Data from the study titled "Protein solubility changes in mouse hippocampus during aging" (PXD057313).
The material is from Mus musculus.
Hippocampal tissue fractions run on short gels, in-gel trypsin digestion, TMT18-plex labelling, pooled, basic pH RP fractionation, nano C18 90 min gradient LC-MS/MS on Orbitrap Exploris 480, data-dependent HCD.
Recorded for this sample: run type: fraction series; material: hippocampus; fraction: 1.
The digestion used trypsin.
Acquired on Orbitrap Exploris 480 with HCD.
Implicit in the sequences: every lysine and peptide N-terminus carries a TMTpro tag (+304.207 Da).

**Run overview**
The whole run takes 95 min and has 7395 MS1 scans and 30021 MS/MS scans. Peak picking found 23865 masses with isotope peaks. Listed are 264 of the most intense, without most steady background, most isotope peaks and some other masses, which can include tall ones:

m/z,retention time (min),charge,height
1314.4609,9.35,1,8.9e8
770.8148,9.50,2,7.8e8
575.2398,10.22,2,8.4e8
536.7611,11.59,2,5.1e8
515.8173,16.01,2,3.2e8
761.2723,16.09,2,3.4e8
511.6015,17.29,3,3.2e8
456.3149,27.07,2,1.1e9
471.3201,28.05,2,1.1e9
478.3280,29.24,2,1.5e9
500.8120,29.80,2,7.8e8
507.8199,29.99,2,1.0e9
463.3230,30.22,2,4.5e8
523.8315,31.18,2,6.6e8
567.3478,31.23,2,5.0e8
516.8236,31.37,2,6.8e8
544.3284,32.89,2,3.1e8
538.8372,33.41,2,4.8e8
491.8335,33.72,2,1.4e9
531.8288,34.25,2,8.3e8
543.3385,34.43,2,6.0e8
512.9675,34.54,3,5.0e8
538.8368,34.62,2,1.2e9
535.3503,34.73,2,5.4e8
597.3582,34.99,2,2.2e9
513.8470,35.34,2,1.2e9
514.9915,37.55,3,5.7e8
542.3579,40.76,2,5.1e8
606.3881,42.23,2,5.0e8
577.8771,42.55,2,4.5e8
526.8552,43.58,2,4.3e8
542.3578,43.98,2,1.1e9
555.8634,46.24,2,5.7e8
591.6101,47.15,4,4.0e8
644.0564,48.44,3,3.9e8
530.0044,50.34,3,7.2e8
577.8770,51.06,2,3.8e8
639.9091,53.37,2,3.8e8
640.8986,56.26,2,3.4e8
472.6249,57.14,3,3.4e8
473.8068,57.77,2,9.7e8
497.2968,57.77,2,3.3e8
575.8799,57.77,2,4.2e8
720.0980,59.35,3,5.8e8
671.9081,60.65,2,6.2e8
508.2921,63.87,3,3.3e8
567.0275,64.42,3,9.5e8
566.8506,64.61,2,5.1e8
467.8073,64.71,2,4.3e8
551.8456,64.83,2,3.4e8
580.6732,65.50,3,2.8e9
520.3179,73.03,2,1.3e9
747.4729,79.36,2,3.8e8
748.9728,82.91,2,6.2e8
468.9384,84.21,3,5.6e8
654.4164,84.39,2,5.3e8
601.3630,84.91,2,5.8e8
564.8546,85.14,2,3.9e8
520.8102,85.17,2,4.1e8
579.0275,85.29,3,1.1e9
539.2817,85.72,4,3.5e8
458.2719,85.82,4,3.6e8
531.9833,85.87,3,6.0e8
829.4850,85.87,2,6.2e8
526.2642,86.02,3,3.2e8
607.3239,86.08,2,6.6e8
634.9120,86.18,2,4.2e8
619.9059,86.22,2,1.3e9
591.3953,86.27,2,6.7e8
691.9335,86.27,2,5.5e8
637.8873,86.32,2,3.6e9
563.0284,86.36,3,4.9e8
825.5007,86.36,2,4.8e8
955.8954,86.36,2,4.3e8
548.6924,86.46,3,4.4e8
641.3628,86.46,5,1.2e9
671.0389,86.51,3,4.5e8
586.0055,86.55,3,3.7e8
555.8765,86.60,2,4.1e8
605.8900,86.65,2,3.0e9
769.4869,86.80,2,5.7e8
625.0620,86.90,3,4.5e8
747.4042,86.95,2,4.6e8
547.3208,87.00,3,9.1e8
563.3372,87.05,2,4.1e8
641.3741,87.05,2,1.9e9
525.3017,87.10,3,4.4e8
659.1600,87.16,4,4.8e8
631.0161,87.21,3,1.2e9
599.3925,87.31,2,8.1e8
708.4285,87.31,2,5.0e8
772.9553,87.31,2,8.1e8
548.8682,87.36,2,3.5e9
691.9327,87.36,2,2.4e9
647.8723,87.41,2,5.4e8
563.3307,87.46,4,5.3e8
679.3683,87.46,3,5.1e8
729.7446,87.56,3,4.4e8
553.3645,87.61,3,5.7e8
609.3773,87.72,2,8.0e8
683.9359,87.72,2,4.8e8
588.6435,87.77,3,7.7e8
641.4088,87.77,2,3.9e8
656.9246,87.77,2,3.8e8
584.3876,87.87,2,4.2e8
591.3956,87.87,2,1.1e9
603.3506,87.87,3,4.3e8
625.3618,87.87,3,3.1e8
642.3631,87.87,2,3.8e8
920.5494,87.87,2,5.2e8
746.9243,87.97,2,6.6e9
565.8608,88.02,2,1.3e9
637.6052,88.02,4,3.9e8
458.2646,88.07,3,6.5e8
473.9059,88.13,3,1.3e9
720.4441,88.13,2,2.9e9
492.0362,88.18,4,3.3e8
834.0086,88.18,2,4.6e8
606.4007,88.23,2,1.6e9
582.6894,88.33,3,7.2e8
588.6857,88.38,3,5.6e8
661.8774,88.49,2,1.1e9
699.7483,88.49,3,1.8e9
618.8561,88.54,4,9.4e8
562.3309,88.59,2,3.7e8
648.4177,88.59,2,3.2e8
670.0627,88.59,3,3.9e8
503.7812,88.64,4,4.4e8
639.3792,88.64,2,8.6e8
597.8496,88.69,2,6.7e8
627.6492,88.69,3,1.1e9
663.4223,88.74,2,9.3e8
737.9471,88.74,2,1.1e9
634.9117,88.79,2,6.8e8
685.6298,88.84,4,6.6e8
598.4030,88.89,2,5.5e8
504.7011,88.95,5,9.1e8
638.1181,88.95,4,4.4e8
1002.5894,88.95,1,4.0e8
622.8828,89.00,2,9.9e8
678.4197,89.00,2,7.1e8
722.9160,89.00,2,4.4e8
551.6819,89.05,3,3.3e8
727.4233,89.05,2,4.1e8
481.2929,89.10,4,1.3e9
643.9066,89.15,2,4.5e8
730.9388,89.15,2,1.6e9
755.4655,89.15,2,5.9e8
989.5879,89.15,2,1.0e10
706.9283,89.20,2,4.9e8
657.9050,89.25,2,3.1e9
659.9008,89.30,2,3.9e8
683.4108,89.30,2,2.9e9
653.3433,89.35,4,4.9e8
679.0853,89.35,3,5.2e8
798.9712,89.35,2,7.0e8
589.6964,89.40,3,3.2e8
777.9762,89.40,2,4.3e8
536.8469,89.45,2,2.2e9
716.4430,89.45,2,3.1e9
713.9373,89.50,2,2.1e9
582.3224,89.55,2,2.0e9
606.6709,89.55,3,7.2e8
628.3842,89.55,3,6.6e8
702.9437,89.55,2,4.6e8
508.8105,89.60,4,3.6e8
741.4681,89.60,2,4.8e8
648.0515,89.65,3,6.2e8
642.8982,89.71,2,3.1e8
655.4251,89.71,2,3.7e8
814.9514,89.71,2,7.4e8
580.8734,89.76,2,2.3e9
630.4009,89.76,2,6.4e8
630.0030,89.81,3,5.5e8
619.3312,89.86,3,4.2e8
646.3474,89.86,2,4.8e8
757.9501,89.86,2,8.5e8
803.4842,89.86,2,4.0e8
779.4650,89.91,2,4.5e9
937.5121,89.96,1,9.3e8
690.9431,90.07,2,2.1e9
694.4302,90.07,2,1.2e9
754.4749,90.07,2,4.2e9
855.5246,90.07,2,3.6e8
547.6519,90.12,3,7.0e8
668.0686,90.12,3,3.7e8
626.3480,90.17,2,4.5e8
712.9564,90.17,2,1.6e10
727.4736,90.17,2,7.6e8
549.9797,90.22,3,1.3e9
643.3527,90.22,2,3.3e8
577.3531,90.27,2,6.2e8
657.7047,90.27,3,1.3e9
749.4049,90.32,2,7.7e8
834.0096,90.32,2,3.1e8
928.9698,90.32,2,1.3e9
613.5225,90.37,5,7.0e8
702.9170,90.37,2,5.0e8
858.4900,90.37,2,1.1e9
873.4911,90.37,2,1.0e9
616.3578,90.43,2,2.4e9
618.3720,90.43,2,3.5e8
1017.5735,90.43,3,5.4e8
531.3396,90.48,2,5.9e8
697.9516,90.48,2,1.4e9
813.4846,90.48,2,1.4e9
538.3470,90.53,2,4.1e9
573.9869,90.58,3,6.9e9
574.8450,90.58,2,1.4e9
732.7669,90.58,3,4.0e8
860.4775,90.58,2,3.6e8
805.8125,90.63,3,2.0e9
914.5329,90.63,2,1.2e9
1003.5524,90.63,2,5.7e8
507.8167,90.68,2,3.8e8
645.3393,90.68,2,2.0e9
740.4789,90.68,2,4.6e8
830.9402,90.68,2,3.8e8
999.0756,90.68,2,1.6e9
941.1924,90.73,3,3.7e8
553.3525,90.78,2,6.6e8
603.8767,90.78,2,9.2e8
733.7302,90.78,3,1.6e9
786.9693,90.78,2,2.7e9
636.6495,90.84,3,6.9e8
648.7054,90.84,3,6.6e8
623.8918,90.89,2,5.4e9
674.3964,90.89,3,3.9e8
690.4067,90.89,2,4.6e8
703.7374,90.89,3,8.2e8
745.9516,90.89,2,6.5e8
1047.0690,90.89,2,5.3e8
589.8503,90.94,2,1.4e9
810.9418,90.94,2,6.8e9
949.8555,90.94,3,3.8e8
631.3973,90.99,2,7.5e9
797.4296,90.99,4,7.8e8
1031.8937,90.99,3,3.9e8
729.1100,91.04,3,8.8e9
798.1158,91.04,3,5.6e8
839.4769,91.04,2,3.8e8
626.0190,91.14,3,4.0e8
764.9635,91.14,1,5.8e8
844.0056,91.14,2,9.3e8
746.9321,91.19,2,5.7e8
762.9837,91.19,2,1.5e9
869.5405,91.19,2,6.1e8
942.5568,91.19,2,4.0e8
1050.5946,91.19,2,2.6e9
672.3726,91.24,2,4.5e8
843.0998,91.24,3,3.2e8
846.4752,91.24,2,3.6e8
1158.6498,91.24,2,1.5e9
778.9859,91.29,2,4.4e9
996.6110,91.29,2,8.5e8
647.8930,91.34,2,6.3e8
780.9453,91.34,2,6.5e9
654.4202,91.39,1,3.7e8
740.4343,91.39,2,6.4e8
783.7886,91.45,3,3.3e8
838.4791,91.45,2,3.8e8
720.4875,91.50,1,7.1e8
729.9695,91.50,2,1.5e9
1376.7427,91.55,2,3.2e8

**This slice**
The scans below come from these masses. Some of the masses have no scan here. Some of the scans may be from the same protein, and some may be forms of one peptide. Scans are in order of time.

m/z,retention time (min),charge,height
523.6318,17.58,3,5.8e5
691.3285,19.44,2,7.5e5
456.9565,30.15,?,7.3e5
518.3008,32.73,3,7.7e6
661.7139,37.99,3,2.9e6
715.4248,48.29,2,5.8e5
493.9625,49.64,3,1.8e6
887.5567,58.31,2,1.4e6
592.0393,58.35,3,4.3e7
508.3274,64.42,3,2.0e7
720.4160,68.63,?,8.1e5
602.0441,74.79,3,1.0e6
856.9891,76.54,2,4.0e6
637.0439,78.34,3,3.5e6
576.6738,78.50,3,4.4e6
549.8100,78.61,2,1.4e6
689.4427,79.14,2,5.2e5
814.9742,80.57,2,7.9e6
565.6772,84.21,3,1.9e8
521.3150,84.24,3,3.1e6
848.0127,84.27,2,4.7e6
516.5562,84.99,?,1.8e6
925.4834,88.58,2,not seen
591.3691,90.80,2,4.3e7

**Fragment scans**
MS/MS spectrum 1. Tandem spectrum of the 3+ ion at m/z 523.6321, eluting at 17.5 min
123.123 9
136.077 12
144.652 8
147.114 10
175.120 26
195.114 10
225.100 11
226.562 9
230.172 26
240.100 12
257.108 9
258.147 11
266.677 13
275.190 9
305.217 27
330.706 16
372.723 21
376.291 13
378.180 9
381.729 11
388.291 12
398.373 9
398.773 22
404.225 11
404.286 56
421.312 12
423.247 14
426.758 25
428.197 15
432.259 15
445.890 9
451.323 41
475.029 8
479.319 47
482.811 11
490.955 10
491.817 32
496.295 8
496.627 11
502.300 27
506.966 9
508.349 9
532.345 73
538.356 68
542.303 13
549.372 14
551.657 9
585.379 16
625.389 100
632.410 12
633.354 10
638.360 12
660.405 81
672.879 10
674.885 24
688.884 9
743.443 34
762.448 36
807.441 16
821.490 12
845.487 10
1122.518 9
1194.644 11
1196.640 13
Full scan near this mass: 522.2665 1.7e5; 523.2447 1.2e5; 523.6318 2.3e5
Rank 1: VQQM[+15.9949]HSSK
Confidence: secure, 99%
Source protein: UBX domain-containing protein 4 (Ubxn4, Q8VCH8)
Peaks accounted for: int(HS) at 225.10 | intact tag at 305.22 | y4-H2O 2+ at 372.72 | a1 at 376.29 | y4 2+ at 381.73 | b1 at 404.29 | y1 at 451.32 | parent-CH4SO 3+ at 502.30 | b2 at 532.35 | y2 at 538.36 | y3 at 625.39 | a3 at 632.41 | b3 at 660.41 | b4-CH4SO at 743.44 | y4 at 762.45 | b4 at 807.44 | y5-CH4SO at 845.49

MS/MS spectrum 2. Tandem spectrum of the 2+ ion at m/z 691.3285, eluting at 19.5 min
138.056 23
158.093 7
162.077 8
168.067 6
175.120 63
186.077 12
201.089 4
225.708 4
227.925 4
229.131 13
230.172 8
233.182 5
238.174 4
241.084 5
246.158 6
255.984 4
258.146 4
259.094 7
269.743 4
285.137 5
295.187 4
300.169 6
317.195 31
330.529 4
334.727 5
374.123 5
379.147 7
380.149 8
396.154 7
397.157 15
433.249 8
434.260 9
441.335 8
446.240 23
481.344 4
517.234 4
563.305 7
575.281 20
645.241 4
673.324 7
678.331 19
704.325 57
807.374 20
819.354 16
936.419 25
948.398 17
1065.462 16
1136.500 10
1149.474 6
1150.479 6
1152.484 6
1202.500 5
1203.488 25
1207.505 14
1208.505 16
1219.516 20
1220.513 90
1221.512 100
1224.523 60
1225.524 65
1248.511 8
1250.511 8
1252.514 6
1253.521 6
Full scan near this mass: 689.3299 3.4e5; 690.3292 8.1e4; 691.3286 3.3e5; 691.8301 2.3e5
Rank 1: EEDEEEAAR
Confidence: secure, 99%
Source protein: Lymphocyte-specific protein 1 (Lsp1, P19973)
Peaks accounted for: y1-NH3 at 158.09 | y1 at 175.12 | y2-NH3 at 229.13 | y2 at 246.16 | y3-NH3 at 300.17 | y3 at 317.20 | int(EDE) at 374.12 | b1 at 434.26 | y4 at 446.24 | b2 at 563.31 | y5 at 575.28 | b3 at 678.33 | y6 at 704.33 | b4 at 807.37 | y7 at 819.35 | b5 at 936.42 | y8 at 948.40 | b6 at 1065.46 | b7 at 1136.50

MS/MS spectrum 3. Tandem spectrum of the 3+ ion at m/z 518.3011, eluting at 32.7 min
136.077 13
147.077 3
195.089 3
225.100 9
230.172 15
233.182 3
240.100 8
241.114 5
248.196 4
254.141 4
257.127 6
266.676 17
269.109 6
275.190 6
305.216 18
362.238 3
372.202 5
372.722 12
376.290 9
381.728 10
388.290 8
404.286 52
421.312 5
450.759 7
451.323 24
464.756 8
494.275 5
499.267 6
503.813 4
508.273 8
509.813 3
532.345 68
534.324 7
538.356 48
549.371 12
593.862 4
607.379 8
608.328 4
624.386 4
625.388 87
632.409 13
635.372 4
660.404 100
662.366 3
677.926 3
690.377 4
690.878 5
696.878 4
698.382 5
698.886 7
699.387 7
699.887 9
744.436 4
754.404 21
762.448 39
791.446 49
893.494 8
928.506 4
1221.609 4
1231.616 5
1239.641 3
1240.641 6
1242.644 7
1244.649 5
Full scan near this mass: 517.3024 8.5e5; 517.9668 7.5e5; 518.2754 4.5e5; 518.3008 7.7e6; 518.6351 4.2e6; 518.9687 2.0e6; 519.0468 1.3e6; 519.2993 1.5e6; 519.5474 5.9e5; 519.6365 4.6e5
Against scan 1, the neutral mass is about 15.99 Da lighter. Recurring here: scan 1's b1, b2, b3, y1, y2, y3, y4 and y4 2+. Moved by the same mass: that scan's b4 to 791.45.
Rank 1: VQQMHSSK
Confidence: secure, 99%
Source protein: UBX domain-containing protein 4 (Ubxn4, Q8VCH8)
Peaks accounted for: int(HS) at 225.10 | int(MH-CO) at 241.11 | int(QQ) at 257.13 | int(MH) at 269.11 | intact tag at 305.22 | y4-H2O 2+ at 372.72 | a1 at 376.29 | y4 2+ at 381.73 | b1 at 404.29 | y1 at 451.32 | b5 2+ at 464.76 | b6-H2O 2+ at 499.27 | b6 2+ at 508.27 | b2 at 532.35 | y2 at 538.36 | y3-H2O at 607.38 | y3 at 625.39 | a3 at 632.41 | b3 at 660.40 | y4-H2O at 744.44 | y4 at 762.45 | b4 at 791.45 | y5 at 893.49 | b5 at 928.51

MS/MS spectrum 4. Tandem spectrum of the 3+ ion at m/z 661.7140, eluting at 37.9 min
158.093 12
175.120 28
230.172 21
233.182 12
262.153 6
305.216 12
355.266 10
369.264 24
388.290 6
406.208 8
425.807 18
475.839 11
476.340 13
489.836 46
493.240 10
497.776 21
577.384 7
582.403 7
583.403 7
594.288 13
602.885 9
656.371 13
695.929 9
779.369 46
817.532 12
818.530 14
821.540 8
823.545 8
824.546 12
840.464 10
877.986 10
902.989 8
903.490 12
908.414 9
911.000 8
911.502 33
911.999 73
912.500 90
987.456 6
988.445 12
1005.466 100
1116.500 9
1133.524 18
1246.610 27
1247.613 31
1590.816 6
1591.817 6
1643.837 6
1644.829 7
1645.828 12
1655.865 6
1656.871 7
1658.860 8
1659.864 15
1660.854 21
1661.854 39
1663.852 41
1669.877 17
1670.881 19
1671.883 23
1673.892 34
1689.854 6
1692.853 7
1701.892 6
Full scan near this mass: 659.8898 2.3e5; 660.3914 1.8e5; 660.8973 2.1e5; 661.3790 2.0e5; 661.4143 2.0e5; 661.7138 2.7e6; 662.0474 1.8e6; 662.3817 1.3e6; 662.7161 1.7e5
Rank 1: KLQPEGQTSGSSR
Confidence: secure, 99%
Source protein: Liprin-alpha-3 (Ppfia3, P60469)
Peaks accounted for: y1-NH3 at 158.09 | y1 at 175.12 | y2 at 262.15 | intact tag at 305.22 | b1 2+ at 369.26 | y4 at 406.21 | b2 2+ at 425.81 | b3 2+ at 489.84 | y5 at 493.24 | y6 at 594.29 | b5 2+ at 602.89 | y8 at 779.37 | y9 at 908.41 | y10-H2O at 987.46 | y10-NH3 at 988.45 | y10 at 1005.47 | y11-NH3 at 1116.50 | y11 at 1133.52 | y12 at 1246.61 | y12 M+1 at 1247.61

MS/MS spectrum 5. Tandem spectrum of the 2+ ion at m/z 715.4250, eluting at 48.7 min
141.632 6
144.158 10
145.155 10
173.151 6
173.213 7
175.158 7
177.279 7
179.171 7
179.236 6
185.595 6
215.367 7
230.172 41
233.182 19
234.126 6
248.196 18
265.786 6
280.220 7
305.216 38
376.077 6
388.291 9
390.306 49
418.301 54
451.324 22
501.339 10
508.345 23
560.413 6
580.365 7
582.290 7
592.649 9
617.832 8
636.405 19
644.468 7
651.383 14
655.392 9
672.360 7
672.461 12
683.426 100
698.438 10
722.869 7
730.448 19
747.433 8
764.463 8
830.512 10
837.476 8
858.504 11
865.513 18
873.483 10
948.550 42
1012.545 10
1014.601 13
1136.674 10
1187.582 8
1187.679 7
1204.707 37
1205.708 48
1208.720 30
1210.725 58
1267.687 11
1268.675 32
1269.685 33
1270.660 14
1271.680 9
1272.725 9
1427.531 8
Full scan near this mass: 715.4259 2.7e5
Rank 1: IM[+15.9949]TQQGK
Confidence: secure, 99%
Source protein: Nitric oxide synthase 1 (Nos1, Q9Z0J4)
Peaks accounted for: intact tag at 305.22 | a1 at 390.31 | b1 at 418.30 | y1 at 451.32 | b2-CH4SO at 501.34 | y2 at 508.35 | y3 at 636.41 | parent-CH4SO 2+ at 683.43 | b4-CH4SO at 730.45 | y4-NH3 at 747.43 | y4 at 764.46 | b5-CH4SO at 858.50 | y5 at 865.51 | y6-CH4SO at 948.55 | y6 at 1012.55

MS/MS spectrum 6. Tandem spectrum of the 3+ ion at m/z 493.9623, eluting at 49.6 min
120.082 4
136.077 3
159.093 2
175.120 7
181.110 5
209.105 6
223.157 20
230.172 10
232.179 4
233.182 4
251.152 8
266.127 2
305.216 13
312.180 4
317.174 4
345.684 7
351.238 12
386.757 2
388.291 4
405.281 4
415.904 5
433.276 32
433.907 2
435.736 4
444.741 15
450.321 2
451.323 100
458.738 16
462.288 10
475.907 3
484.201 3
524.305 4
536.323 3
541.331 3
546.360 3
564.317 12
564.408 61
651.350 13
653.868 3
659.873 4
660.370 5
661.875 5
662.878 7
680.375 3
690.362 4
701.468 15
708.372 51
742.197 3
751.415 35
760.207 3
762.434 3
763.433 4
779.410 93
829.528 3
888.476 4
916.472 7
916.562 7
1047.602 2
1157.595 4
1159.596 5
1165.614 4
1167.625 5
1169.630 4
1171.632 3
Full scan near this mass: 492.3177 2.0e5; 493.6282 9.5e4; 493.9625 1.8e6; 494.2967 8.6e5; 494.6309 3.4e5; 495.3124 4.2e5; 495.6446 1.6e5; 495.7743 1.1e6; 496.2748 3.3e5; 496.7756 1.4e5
Rank 1: QMSGAHIK
Confidence: secure, 99%
Source protein: Poly(rC)-binding protein 4 (Pcbp4, P57724)
Peaks accounted for: int(AH-CO) at 181.11 | int(AH) at 209.11 | int(HI-CO) at 223.16 | int(HI) at 251.15 | int(GAH) at 266.13 | intact tag at 305.22 | y3 2+ at 351.24 | y4 2+ at 386.76 | a1 at 405.28 | b1 at 433.28 | y1 at 451.32 | b6 2+ at 458.74 | y7 2+ at 524.31 | a2 at 536.32 | b2 at 564.32 | y2 at 564.41 | b3 at 651.35 | a4 at 680.38 | b4-H2O at 690.36 | y3 at 701.47 | b4 at 708.37 | a5 at 751.42 | b5 at 779.41 | y5 at 829.53 | a6 at 888.48 | b6 at 916.47 | y6 at 916.56 | y7 at 1047.60

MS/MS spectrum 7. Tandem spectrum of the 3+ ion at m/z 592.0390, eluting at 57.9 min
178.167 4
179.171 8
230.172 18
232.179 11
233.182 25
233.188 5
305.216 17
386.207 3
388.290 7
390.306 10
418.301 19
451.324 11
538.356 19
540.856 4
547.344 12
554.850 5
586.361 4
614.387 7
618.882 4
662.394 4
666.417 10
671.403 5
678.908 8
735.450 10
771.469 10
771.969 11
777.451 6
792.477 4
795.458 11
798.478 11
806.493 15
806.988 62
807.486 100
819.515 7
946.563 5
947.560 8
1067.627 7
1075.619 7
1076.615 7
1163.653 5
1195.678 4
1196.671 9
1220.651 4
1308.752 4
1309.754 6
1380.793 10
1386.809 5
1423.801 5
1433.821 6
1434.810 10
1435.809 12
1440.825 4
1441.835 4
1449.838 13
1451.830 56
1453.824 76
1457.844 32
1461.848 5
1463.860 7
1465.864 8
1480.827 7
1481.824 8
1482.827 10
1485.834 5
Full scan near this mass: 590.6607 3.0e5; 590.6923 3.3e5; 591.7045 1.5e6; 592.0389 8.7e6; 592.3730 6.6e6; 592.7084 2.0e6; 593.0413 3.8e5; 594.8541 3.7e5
Rank 1: IEKEQSK
Confidence: secure, 99%
Source protein: Heterogeneous nuclear ribonucleoproteins C1/C2 (Hnrnpc, Q9Z204)
Peaks accounted for: intact tag at 305.22 | a1 at 390.31 | b1 at 418.30 | y1 at 451.32 | y2 at 538.36 | b2 at 547.34 | b4 2+ at 554.85 | parent-NH3 3+ at 586.36 | y5 2+ at 614.39 | b5 2+ at 618.88 | b6 2+ at 662.39 | y3 at 666.42 | y6 2+ at 678.91 | y4-H2O at 777.45 | y4 at 795.46

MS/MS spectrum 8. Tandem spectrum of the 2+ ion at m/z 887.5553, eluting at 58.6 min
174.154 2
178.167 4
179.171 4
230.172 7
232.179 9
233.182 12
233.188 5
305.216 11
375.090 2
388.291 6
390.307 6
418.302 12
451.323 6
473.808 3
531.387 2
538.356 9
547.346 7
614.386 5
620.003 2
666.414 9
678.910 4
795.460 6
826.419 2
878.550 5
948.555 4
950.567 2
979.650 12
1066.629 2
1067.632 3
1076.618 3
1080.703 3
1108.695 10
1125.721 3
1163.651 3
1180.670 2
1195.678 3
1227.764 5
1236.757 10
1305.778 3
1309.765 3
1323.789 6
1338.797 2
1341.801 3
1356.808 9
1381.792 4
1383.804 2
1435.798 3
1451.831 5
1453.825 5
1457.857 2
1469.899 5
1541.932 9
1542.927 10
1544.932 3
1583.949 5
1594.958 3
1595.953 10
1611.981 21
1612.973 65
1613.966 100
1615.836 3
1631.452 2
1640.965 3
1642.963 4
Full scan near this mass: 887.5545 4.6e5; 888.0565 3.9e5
Same neutral mass as scan 7, at another charge. Recurring here: scan 7's b1, b2, y1, y2, y3, y4, y5 2+ and y6 2+.
Rank 1: IEKEQSK
Confidence: secure, 99%
Source protein: Heterogeneous nuclear ribonucleoproteins C1/C2 (Hnrnpc, Q9Z204)
Peaks accounted for: intact tag at 305.22 | a1 at 390.31 | b1 at 418.30 | y1 at 451.32 | y2 at 538.36 | b2 at 547.35 | y5 2+ at 614.39 | y3 at 666.41 | y6 2+ at 678.91 | y4 at 795.46 | parent-H2O 2+ at 878.55 | b3 at 979.65 | a4 at 1080.70 | b4 at 1108.70 | y5 at 1227.76 | b5 at 1236.76 | b6-H2O at 1305.78 | b6 at 1323.79 | y6-H2O at 1338.80 | y6 at 1356.81

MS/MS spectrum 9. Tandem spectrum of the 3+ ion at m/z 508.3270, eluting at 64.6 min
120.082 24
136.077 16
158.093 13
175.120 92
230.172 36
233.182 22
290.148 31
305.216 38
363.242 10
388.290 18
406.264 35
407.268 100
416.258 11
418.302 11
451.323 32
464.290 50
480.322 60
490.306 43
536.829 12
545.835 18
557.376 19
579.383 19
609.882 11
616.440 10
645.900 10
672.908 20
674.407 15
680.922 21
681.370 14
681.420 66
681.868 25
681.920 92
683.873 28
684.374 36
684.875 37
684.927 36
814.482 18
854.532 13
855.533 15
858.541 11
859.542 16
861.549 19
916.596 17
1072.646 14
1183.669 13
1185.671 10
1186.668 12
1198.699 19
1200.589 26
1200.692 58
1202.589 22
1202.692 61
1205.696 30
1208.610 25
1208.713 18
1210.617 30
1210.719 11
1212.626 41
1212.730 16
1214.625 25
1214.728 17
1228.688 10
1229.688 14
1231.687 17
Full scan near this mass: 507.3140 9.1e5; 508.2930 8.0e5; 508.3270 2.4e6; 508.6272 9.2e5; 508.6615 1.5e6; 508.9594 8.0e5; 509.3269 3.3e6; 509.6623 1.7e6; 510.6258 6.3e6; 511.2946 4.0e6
Rank 1: RLEQIQK
Confidence: probable, 85%
Alternatives: LREQIQK (outside chance, 5%)
The peaks leave doubt about the order of one residue pair.
Source protein: Intersectin-2 (Itsn2, Q9Z0R6)
Peaks accounted for, taking the likeliest candidate: intact tag at 305.22 | b4 2+ at 416.26 | y1 at 451.32 | b5-NH3 2+ at 464.29 | b6 2+ at 536.83 | b2-NH3 at 557.38 | y2 at 579.38 | b4-NH3 at 814.48 | b6 at 1072.65

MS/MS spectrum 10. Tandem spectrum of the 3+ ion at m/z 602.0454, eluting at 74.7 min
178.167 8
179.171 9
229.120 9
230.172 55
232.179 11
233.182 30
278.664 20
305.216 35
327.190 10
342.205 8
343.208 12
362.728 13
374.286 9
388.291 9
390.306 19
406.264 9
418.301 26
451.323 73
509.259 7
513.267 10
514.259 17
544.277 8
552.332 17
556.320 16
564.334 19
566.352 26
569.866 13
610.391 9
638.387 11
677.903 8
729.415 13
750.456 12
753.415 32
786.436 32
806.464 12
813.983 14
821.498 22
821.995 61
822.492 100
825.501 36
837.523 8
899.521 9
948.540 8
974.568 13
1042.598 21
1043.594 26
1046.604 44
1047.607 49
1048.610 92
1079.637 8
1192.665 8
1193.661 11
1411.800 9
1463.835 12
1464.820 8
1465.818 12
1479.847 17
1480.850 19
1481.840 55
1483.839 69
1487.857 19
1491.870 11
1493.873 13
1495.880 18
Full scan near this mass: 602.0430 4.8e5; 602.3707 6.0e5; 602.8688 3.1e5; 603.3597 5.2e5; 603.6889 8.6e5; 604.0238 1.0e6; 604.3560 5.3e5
Rank 1: TSALEKDK
Confidence: probable, 90%
Source protein: Regulator of G-protein signaling 12 (Rgs12, Q8CGE9)
Peaks accounted for: intact tag at 305.22 | b1 at 406.26 | y1 at 451.32 | b3 at 564.33 | y2 at 566.35 | b5 at 806.46

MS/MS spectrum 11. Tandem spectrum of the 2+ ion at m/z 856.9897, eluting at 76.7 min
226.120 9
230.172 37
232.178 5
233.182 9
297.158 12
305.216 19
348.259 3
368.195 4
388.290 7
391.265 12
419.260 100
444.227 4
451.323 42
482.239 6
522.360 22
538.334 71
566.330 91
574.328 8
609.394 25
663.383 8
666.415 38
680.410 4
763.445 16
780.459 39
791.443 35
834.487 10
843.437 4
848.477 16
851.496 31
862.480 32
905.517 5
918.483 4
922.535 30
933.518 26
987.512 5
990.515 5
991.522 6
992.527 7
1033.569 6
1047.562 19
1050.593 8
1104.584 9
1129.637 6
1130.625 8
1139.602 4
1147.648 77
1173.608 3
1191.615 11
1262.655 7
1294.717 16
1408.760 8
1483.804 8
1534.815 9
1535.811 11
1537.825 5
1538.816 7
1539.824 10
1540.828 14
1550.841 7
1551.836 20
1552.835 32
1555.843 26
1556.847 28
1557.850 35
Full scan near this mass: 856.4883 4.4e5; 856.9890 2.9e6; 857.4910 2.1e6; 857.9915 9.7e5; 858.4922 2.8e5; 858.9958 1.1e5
Rank 1: NFPQAANGSAK
Confidence: secure, 99%
Source protein: Acyl-protein thioesterase 2 (Lypla2, Q9WTL7)
Peaks accounted for: int(PQ) at 226.12 | int(PQA) at 297.16 | intact tag at 305.22 | int(PQAA) at 368.20 | a1 at 391.27 | b1 at 419.26 | int(FPQA) at 444.23 | y1 at 451.32 | int(PQAAN) at 482.24 | y2 at 522.36 | a2 at 538.33 | b2 at 566.33 | y9 2+ at 574.33 | y3 at 609.39 | b3 at 663.38 | y4 at 666.42 | a4 at 763.45 | y5 at 780.46 | b4 at 791.44 | a5 at 834.49 | parent-NH3 2+ at 848.48 | y6 at 851.50 | b5 at 862.48 | a6 at 905.52 | y7 at 922.54 | b6 at 933.52 | y8-NH3 at 1033.57 | b7 at 1047.56 | y8 at 1050.59 | b8 at 1104.58 | y9-H2O at 1129.64 | y9-NH3 at 1130.63 | y9 at 1147.65 | b9-H2O at 1173.61 | b9 at 1191.62 | b10 at 1262.66 | y10 at 1294.72

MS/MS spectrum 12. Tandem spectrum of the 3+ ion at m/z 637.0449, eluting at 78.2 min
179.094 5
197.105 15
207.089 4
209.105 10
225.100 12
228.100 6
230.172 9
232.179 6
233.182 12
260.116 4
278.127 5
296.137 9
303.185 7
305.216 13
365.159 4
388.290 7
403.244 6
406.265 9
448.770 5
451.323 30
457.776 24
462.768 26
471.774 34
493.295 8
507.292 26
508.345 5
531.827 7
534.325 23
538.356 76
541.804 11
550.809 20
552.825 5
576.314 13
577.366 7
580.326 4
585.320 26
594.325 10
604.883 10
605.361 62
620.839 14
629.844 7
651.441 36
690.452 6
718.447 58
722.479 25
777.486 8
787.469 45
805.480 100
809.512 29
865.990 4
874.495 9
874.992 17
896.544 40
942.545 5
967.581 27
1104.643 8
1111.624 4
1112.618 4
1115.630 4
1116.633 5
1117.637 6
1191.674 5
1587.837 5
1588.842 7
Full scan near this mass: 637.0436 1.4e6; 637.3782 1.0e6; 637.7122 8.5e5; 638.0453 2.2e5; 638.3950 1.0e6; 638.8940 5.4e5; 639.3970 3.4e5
Rank 1: TQALSHASSAISK
Confidence: secure, 99%
Source protein: Homer protein homolog 1 (Homer1, Q9Z2Y3)
Peaks accounted for: int(SH-CO) at 197.11 | int(SH-H2O) at 207.09 | int(HA) at 209.11 | int(SH) at 225.10 | int(SHA-H2O) at 278.13 | int(SHA) at 296.14 | intact tag at 305.22 | b1 at 406.27 | y1 at 451.32 | b6-H2O 2+ at 462.77 | b6 2+ at 471.77 | b7 2+ at 507.29 | b2 at 534.33 | y2 at 538.36 | b8-H2O 2+ at 541.80 | b8 2+ at 550.81 | y8 2+ at 552.83 | a3 at 577.37 | b9-H2O 2+ at 585.32 | b9 2+ at 594.33 | b3 at 605.36 | b10-H2O 2+ at 620.84 | b10 2+ at 629.84 | y3 at 651.44 | a4 at 690.45 | b4 at 718.45 | y4 at 722.48 | a5 at 777.49 | b5-H2O at 787.47 | b5 at 805.48 | y5 at 809.51 | y6 at 896.54 | b6 at 942.55 | y7 at 967.58 | y8 at 1104.64 | y9 at 1191.67

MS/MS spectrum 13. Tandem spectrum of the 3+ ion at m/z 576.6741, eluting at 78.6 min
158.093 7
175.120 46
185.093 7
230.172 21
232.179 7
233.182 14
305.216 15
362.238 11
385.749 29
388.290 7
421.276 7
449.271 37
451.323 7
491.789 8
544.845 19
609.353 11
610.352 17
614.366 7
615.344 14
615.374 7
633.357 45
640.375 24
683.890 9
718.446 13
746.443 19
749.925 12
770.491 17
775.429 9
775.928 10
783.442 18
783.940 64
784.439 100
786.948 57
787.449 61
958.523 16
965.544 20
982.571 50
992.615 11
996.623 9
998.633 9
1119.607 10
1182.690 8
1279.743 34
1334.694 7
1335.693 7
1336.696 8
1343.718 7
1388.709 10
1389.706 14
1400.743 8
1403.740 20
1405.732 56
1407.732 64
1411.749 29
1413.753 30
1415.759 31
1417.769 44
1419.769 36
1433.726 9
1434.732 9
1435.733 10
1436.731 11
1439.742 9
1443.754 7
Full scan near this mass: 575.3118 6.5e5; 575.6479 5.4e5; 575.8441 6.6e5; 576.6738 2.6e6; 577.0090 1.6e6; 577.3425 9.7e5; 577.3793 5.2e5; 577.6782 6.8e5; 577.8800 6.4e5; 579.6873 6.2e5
Rank 1: GSPSLPDKYR
Confidence: secure, 99%
Source protein: Dedicator of cytokinesis protein 3 (Dock3, Q8CIQ7)
Peaks accounted for: y1-NH3 at 158.09 | y1 at 175.12 | intact tag at 305.22 | b1 at 362.24 | y3 2+ at 385.75 | a2 at 421.28 | b2 at 449.27 | y5 2+ at 491.79 | b4-H2O at 615.34 | b4 at 633.36 | y8 2+ at 640.38 | y9 2+ at 683.89 | a5 at 718.45 | b5 at 746.44 | y3 at 770.49 | b7 at 958.52 | y5-NH3 at 965.54 | y5 at 982.57 | y7 at 1182.69 | y8 at 1279.74

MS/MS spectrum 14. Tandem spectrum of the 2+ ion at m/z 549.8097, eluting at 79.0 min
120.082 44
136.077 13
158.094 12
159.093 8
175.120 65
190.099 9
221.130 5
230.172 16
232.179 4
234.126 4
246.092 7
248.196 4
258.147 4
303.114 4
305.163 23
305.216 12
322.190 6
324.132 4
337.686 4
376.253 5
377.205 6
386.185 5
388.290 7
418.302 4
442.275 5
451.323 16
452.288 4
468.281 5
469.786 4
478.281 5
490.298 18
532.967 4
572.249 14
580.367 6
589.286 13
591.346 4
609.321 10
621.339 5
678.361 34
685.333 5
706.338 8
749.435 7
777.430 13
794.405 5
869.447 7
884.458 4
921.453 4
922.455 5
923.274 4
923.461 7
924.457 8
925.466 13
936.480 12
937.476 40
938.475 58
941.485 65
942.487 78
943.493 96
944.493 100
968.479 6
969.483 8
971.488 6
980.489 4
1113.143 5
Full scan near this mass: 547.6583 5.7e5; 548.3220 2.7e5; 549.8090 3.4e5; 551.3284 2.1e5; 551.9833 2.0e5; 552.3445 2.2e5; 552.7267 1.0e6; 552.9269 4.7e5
Rank 1: ANMGVFR
Confidence: secure, 99%
Source protein: TBC1 domain family member 13 (Tbc1d13, Q8R3D1)
Peaks accounted for: immonium F at 120.08 | y1-NH3 at 158.09 | y1 at 175.12 | int(NMG) at 303.11 | y5 2+ at 305.16 | intact tag at 305.22 | y2 at 322.19 | b1 at 376.25 | y4 at 478.28 | b2 at 490.30 | y5 at 609.32 | b3 at 621.34 | b4 at 678.36 | y6-NH3 at 706.34 | a5 at 749.44 | b5 at 777.43

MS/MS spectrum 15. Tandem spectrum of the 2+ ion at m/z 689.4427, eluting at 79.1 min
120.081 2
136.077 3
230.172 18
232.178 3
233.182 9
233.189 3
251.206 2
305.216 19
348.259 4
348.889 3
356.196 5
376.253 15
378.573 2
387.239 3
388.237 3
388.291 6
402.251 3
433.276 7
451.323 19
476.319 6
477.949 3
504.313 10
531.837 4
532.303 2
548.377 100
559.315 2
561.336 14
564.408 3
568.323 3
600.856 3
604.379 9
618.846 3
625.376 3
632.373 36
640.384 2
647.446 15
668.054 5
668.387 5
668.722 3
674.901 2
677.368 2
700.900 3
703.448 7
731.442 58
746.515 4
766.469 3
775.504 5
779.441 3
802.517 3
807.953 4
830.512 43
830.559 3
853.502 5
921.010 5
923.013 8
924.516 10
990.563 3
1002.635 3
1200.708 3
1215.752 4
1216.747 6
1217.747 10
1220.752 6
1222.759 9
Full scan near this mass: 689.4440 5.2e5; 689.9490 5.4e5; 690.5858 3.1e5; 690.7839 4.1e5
Rank 1: AGAGAVVPK
Confidence: secure, 99%
Source protein: NADH dehydrogenase [ubiquinone] iron-sulfur protein 7, mitochondrial (Ndufs7, Q9DC70)
Peaks accounted for: intact tag at 305.22 | a1 at 348.26 | b1 at 376.25 | b2 at 433.28 | y1 at 451.32 | a3 at 476.32 | b3 at 504.31 | y2 at 548.38 | b4 at 561.34 | a5 at 604.38 | b5 at 632.37 | y3 at 647.45 | a6 at 703.45 | b6 at 731.44 | y4 at 746.52 | a7 at 802.52 | b7 at 830.51 | y8 at 1002.64

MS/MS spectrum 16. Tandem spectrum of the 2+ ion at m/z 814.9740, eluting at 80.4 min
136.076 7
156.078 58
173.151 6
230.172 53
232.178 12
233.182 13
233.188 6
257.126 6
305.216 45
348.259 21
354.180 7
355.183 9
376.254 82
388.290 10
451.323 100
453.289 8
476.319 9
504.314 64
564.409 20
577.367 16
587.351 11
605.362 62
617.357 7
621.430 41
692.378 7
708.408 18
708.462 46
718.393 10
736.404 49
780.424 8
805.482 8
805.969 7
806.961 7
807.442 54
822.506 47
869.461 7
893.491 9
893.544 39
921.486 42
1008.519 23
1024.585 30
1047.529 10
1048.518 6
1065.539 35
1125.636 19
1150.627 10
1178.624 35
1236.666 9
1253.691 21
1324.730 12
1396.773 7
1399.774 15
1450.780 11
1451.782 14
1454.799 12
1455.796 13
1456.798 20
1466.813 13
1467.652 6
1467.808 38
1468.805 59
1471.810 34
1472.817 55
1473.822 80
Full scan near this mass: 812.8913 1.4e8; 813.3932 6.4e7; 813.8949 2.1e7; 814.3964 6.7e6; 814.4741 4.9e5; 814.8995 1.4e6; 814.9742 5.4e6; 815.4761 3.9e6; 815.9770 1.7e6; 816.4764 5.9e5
Rank 1: AQTMANSGIK
Confidence: secure, 99%
Source protein: Aminoacyl tRNA synthase complex-interacting multifunctional protein 1 (Aimp1, P31230)
Peaks accounted for: intact tag at 305.22 | a1 at 348.26 | b1 at 376.25 | y1 at 451.32 | a2 at 476.32 | b2 at 504.31 | y2 at 564.41 | a3 at 577.37 | b3-H2O at 587.35 | b3 at 605.36 | y3 at 621.43 | a4 at 708.41 | y4 at 708.46 | b4-H2O at 718.39 | b4 at 736.40 | y5-NH3 at 805.48 | parent-H2O 2+ at 805.97 | b5 at 807.44 | y5 at 822.51 | a6 at 893.49 | y6 at 893.54 | b6 at 921.49 | b7 at 1008.52 | y7 at 1024.59 | b8-H2O at 1047.53 | b8-NH3 at 1048.52 | b8 at 1065.54 | y8 at 1125.64 | a9 at 1150.63 | b9 at 1178.62 | y9-NH3 at 1236.67 | y9 at 1253.69

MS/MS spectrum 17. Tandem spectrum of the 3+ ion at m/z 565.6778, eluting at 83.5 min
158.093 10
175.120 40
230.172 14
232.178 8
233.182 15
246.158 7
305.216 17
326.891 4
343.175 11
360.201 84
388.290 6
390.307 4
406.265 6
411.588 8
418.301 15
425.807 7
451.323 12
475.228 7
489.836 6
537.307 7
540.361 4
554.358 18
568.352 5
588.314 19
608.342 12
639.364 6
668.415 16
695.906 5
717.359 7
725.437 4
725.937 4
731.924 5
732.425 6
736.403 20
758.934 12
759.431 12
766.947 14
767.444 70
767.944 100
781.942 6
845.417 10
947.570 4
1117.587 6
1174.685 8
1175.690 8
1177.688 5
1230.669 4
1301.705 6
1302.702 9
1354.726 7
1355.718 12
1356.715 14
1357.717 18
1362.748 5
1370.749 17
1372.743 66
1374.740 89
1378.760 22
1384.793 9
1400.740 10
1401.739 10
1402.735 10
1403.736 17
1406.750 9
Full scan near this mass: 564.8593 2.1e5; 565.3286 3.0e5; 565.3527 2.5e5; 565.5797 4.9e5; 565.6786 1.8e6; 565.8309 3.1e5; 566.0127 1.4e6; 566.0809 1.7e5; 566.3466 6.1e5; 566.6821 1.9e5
Rank 1: LKQEIDNAR
Confidence: secure, 99%
Source protein: Homer protein homolog 1 (Homer1, Q9Z2Y3)
Peaks accounted for: y1-NH3 at 158.09 | y1 at 175.12 | y2 at 246.16 | intact tag at 305.22 | y3-NH3 at 343.18 | y3 at 360.20 | a1 at 390.31 | b1 at 418.30 | b2 2+ at 425.81 | y4 at 475.23 | b3 2+ at 489.84 | b4 2+ at 554.36 | y5 at 588.31 | y8 2+ at 639.36 | b6 2+ at 668.42 | y6 at 717.36 | b7 2+ at 725.44 | b7 2+ M+1 at 725.94 | y7 at 845.42

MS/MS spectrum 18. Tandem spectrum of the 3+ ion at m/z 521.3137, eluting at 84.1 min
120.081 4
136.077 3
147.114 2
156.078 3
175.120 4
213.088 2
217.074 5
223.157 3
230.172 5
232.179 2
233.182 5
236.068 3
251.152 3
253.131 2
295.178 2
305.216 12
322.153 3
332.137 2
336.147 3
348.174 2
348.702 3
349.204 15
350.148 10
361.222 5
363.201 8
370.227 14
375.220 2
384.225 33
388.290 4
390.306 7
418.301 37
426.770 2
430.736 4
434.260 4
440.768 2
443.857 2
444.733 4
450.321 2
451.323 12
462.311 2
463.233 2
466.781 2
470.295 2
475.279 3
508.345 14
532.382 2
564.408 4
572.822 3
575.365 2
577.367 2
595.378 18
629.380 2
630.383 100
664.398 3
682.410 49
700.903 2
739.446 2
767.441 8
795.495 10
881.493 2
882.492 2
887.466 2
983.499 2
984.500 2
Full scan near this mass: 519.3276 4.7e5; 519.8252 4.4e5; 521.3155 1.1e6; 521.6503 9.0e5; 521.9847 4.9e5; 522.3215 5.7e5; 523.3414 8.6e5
Rank 1: IPDHLSSGK
Confidence: secure, 99%
Source protein: Ligand-dependent nuclear receptor-interacting factor 1 (Lrif1, Q8CDD9)
Peaks accounted for: int(PD) at 213.09 | int(HL-CO) at 223.16 | int(HL) at 251.15 | intact tag at 305.22 | int(PDH) at 350.15 | b4-H2O 2+ at 375.22 | b4 2+ at 384.23 | a1 at 390.31 | b1 at 418.30 | b5 2+ at 440.77 | y1 at 451.32 | int(PDHL) at 463.23 | y6 2+ at 466.78 | b6-H2O 2+ at 475.28 | y2 at 508.35 | y8 2+ at 572.82 | y3-H2O at 577.37 | y3 at 595.38 | b3 at 630.38 | y4-H2O at 664.40 | y4 at 682.41 | a4 at 739.45 | b4 at 767.44 | y5 at 795.50

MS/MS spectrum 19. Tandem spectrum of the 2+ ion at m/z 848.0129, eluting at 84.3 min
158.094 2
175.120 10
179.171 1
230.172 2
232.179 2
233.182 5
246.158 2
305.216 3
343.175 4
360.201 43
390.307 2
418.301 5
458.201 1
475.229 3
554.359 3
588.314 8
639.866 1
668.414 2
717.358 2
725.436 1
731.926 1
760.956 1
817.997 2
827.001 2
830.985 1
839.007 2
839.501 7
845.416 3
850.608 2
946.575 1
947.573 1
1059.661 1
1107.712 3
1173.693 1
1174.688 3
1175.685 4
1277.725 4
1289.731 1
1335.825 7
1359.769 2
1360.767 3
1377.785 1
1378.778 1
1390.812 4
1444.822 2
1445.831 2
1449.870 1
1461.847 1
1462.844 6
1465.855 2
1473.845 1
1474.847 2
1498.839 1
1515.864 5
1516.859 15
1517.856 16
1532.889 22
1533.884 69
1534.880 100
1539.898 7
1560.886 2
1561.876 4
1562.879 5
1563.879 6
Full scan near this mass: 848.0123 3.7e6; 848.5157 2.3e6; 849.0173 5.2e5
Same neutral mass as scan 17, at another charge. Recurring here: that scan's b7 2+, y1, y2, y3, y4, y5, y6 and y7.
Rank 1: LKQEIDNAR
Confidence: secure, 99%
Source protein: Homer protein homolog 1 (Homer1, Q9Z2Y3)
Peaks accounted for: y1-NH3 at 158.09 | y1 at 175.12 | y2 at 246.16 | intact tag at 305.22 | y3-NH3 at 343.18 | y3 at 360.20 | a1 at 390.31 | b1 at 418.30 | y4-NH3 at 458.20 | y4 at 475.23 | b4 2+ at 554.36 | y5 at 588.31 | b6 2+ at 668.41 | y6 at 717.36 | b7 2+ at 725.44 | b8 2+ at 760.96 | parent-H2O 2+ at 839.01 | parent-NH3 2+ at 839.50 | y7 at 845.42 | b2 at 850.61 | b4 at 1107.71 | y8 at 1277.73 | b6 at 1335.83 | b7 at 1449.87

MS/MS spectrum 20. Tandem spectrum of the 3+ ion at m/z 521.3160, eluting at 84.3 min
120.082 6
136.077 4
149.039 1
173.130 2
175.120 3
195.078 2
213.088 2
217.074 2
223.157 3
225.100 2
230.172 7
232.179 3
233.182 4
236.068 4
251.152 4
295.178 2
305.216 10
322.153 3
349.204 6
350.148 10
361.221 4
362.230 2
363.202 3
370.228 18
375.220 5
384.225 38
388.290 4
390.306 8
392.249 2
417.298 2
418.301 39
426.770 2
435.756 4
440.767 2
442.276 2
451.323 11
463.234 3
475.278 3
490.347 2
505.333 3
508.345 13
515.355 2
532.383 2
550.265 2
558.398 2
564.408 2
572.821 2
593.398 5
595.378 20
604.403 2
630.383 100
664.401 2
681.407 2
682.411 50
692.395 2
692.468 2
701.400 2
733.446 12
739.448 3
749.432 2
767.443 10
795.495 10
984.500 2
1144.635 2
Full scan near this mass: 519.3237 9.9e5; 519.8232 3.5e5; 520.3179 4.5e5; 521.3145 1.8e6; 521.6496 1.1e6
The same precursor as scan 18 and at about the same time. Recurring here: scan 18's b4 2+, b5 2+, y1, y2, y3, y4, y5 and y8 2+.
Rank 1: IPDHLSSGK
Confidence: secure, 99%
Source protein: Ligand-dependent nuclear receptor-interacting factor 1 (Lrif1, Q8CDD9)
Peaks accounted for: int(PD) at 213.09 | int(HL-CO) at 223.16 | int(HL) at 251.15 | intact tag at 305.22 | int(PDH) at 350.15 | b4-H2O 2+ at 375.22 | b4 2+ at 384.23 | a1 at 390.31 | b1 at 418.30 | b5 2+ at 440.77 | y1 at 451.32 | int(PDHL) at 463.23 | b6-H2O 2+ at 475.28 | y2 at 508.35 | b2 at 515.36 | int(PDHLS) at 550.27 | y8 2+ at 572.82 | y3 at 595.38 | b3 at 630.38 | y4-H2O at 664.40 | y4 at 682.41 | a4 at 739.45 | b4-H2O at 749.43 | b4 at 767.44 | y5 at 795.50 | y8 at 1144.64

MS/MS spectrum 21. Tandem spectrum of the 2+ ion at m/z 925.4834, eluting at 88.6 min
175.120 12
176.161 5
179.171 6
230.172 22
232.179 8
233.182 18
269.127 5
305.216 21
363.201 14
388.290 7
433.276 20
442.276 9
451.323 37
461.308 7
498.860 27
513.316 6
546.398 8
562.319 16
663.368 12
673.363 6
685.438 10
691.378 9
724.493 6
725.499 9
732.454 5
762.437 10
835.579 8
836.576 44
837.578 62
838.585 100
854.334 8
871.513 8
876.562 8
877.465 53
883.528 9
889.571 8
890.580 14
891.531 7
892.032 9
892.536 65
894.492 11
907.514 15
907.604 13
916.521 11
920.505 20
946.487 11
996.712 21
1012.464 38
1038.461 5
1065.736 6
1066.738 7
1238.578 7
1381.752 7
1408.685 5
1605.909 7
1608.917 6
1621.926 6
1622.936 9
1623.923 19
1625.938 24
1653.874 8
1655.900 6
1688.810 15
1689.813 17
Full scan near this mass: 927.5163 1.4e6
Rank 1: HAVTVSYFYDSTR
Confidence: probable, 90%
Source protein: Homer protein homolog 1 (Homer1, Q9Z2Y3)
Peaks accounted for: y1 at 175.12 | intact tag at 305.22 | y3 at 363.20 | b1 at 442.28 | b2 at 513.32 | y8 at 1038.46 | y10 at 1238.58 | y12 at 1408.69

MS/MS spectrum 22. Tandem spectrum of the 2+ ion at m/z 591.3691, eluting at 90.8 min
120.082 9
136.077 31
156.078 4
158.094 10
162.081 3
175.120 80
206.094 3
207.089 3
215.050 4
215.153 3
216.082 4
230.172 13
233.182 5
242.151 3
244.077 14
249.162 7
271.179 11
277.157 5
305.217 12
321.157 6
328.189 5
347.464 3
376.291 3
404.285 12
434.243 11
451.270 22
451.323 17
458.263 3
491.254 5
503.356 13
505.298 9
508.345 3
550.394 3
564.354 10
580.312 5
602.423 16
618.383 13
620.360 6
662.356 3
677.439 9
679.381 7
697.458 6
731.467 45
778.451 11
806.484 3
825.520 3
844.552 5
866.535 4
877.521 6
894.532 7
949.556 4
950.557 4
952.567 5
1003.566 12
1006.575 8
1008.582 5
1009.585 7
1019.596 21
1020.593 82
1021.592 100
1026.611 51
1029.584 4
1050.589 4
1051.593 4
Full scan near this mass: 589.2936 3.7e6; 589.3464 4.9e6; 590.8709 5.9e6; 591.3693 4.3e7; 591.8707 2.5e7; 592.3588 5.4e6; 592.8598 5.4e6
Rank 1: VVVEYLR
Confidence: secure, 99%
Source protein: Exocyst complex component 3 (Exoc3, Q6KAR6)
Peaks accounted for: immonium Y at 136.08 | y1-NH3 at 158.09 | y1 at 175.12 | y2-NH3 at 271.18 | intact tag at 305.22 | int(VVE) at 328.19 | a1 at 376.29 | b1 at 404.29 | y3-NH3 at 434.24 | y3 at 451.27 | int(VVEY) at 491.25 | b2 at 503.36 | y4 at 580.31 | b3 at 602.42 | y5-NH3 at 662.36 | y5 at 679.38 | b4 at 731.47 | y6 at 778.45 | a5 at 866.54 | b5 at 894.53

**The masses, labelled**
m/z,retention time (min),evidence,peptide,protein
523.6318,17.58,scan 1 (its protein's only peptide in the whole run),VQQM[+15.9949]HSSK,Ubxn4 (rests on one peptide)
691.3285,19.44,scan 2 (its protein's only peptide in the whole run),EEDEEEAAR,Lsp1 (rests on one peptide)
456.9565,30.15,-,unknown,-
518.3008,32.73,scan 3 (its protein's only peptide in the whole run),VQQMHSSK,Ubxn4 (rests on one peptide)
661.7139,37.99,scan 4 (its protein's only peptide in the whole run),KLQPEGQTSGSSR,Ppfia3 (rests on one peptide)
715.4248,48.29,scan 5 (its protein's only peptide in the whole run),IM[+15.9949]TQQGK,Nos1 (rests on one peptide)
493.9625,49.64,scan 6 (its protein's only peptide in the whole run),QMSGAHIK,Pcbp4 (rests on one peptide)
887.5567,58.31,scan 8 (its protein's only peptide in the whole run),IEKEQSK,Hnrnpc (rests on one peptide)
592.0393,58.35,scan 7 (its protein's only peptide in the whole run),IEKEQSK,Hnrnpc (rests on one peptide)
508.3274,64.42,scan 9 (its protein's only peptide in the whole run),RLEQIQK,Itsn2 (rests on one peptide)
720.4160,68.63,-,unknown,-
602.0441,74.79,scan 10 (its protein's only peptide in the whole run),TSALEKDK,Rgs12 (rests on one peptide)
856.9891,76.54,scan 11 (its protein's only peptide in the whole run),NFPQAANGSAK,Lypla2 (rests on one peptide)
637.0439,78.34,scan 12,TQALSHASSAISK,Homer1
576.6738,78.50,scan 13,GSPSLPDKYR,Dock3
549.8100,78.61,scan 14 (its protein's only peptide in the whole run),ANMGVFR,Tbc1d13 (rests on one peptide)
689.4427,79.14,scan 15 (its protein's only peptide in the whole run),AGAGAVVPK,Ndufs7 (rests on one peptide)
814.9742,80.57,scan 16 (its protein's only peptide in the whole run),AQTMANSGIK,Aimp1 (rests on one peptide)
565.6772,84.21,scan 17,LKQEIDNAR,Homer1
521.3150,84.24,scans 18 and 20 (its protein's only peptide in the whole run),IPDHLSSGK,Lrif1 (rests on one peptide)
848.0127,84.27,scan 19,LKQEIDNAR,Homer1
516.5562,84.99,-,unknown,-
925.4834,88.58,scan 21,HAVTVSYFYDSTR,Homer1
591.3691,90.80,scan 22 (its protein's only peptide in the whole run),VVVEYLR,Exoc3 (rests on one peptide)

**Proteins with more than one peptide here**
- Scans 12, 17, 19 and 21: 3 peptides of Homer protein homolog 1 (Homer1, Q9Z2Y3). These scans cover residues 30-42, 181-193 and 282-290 of its 366 residues.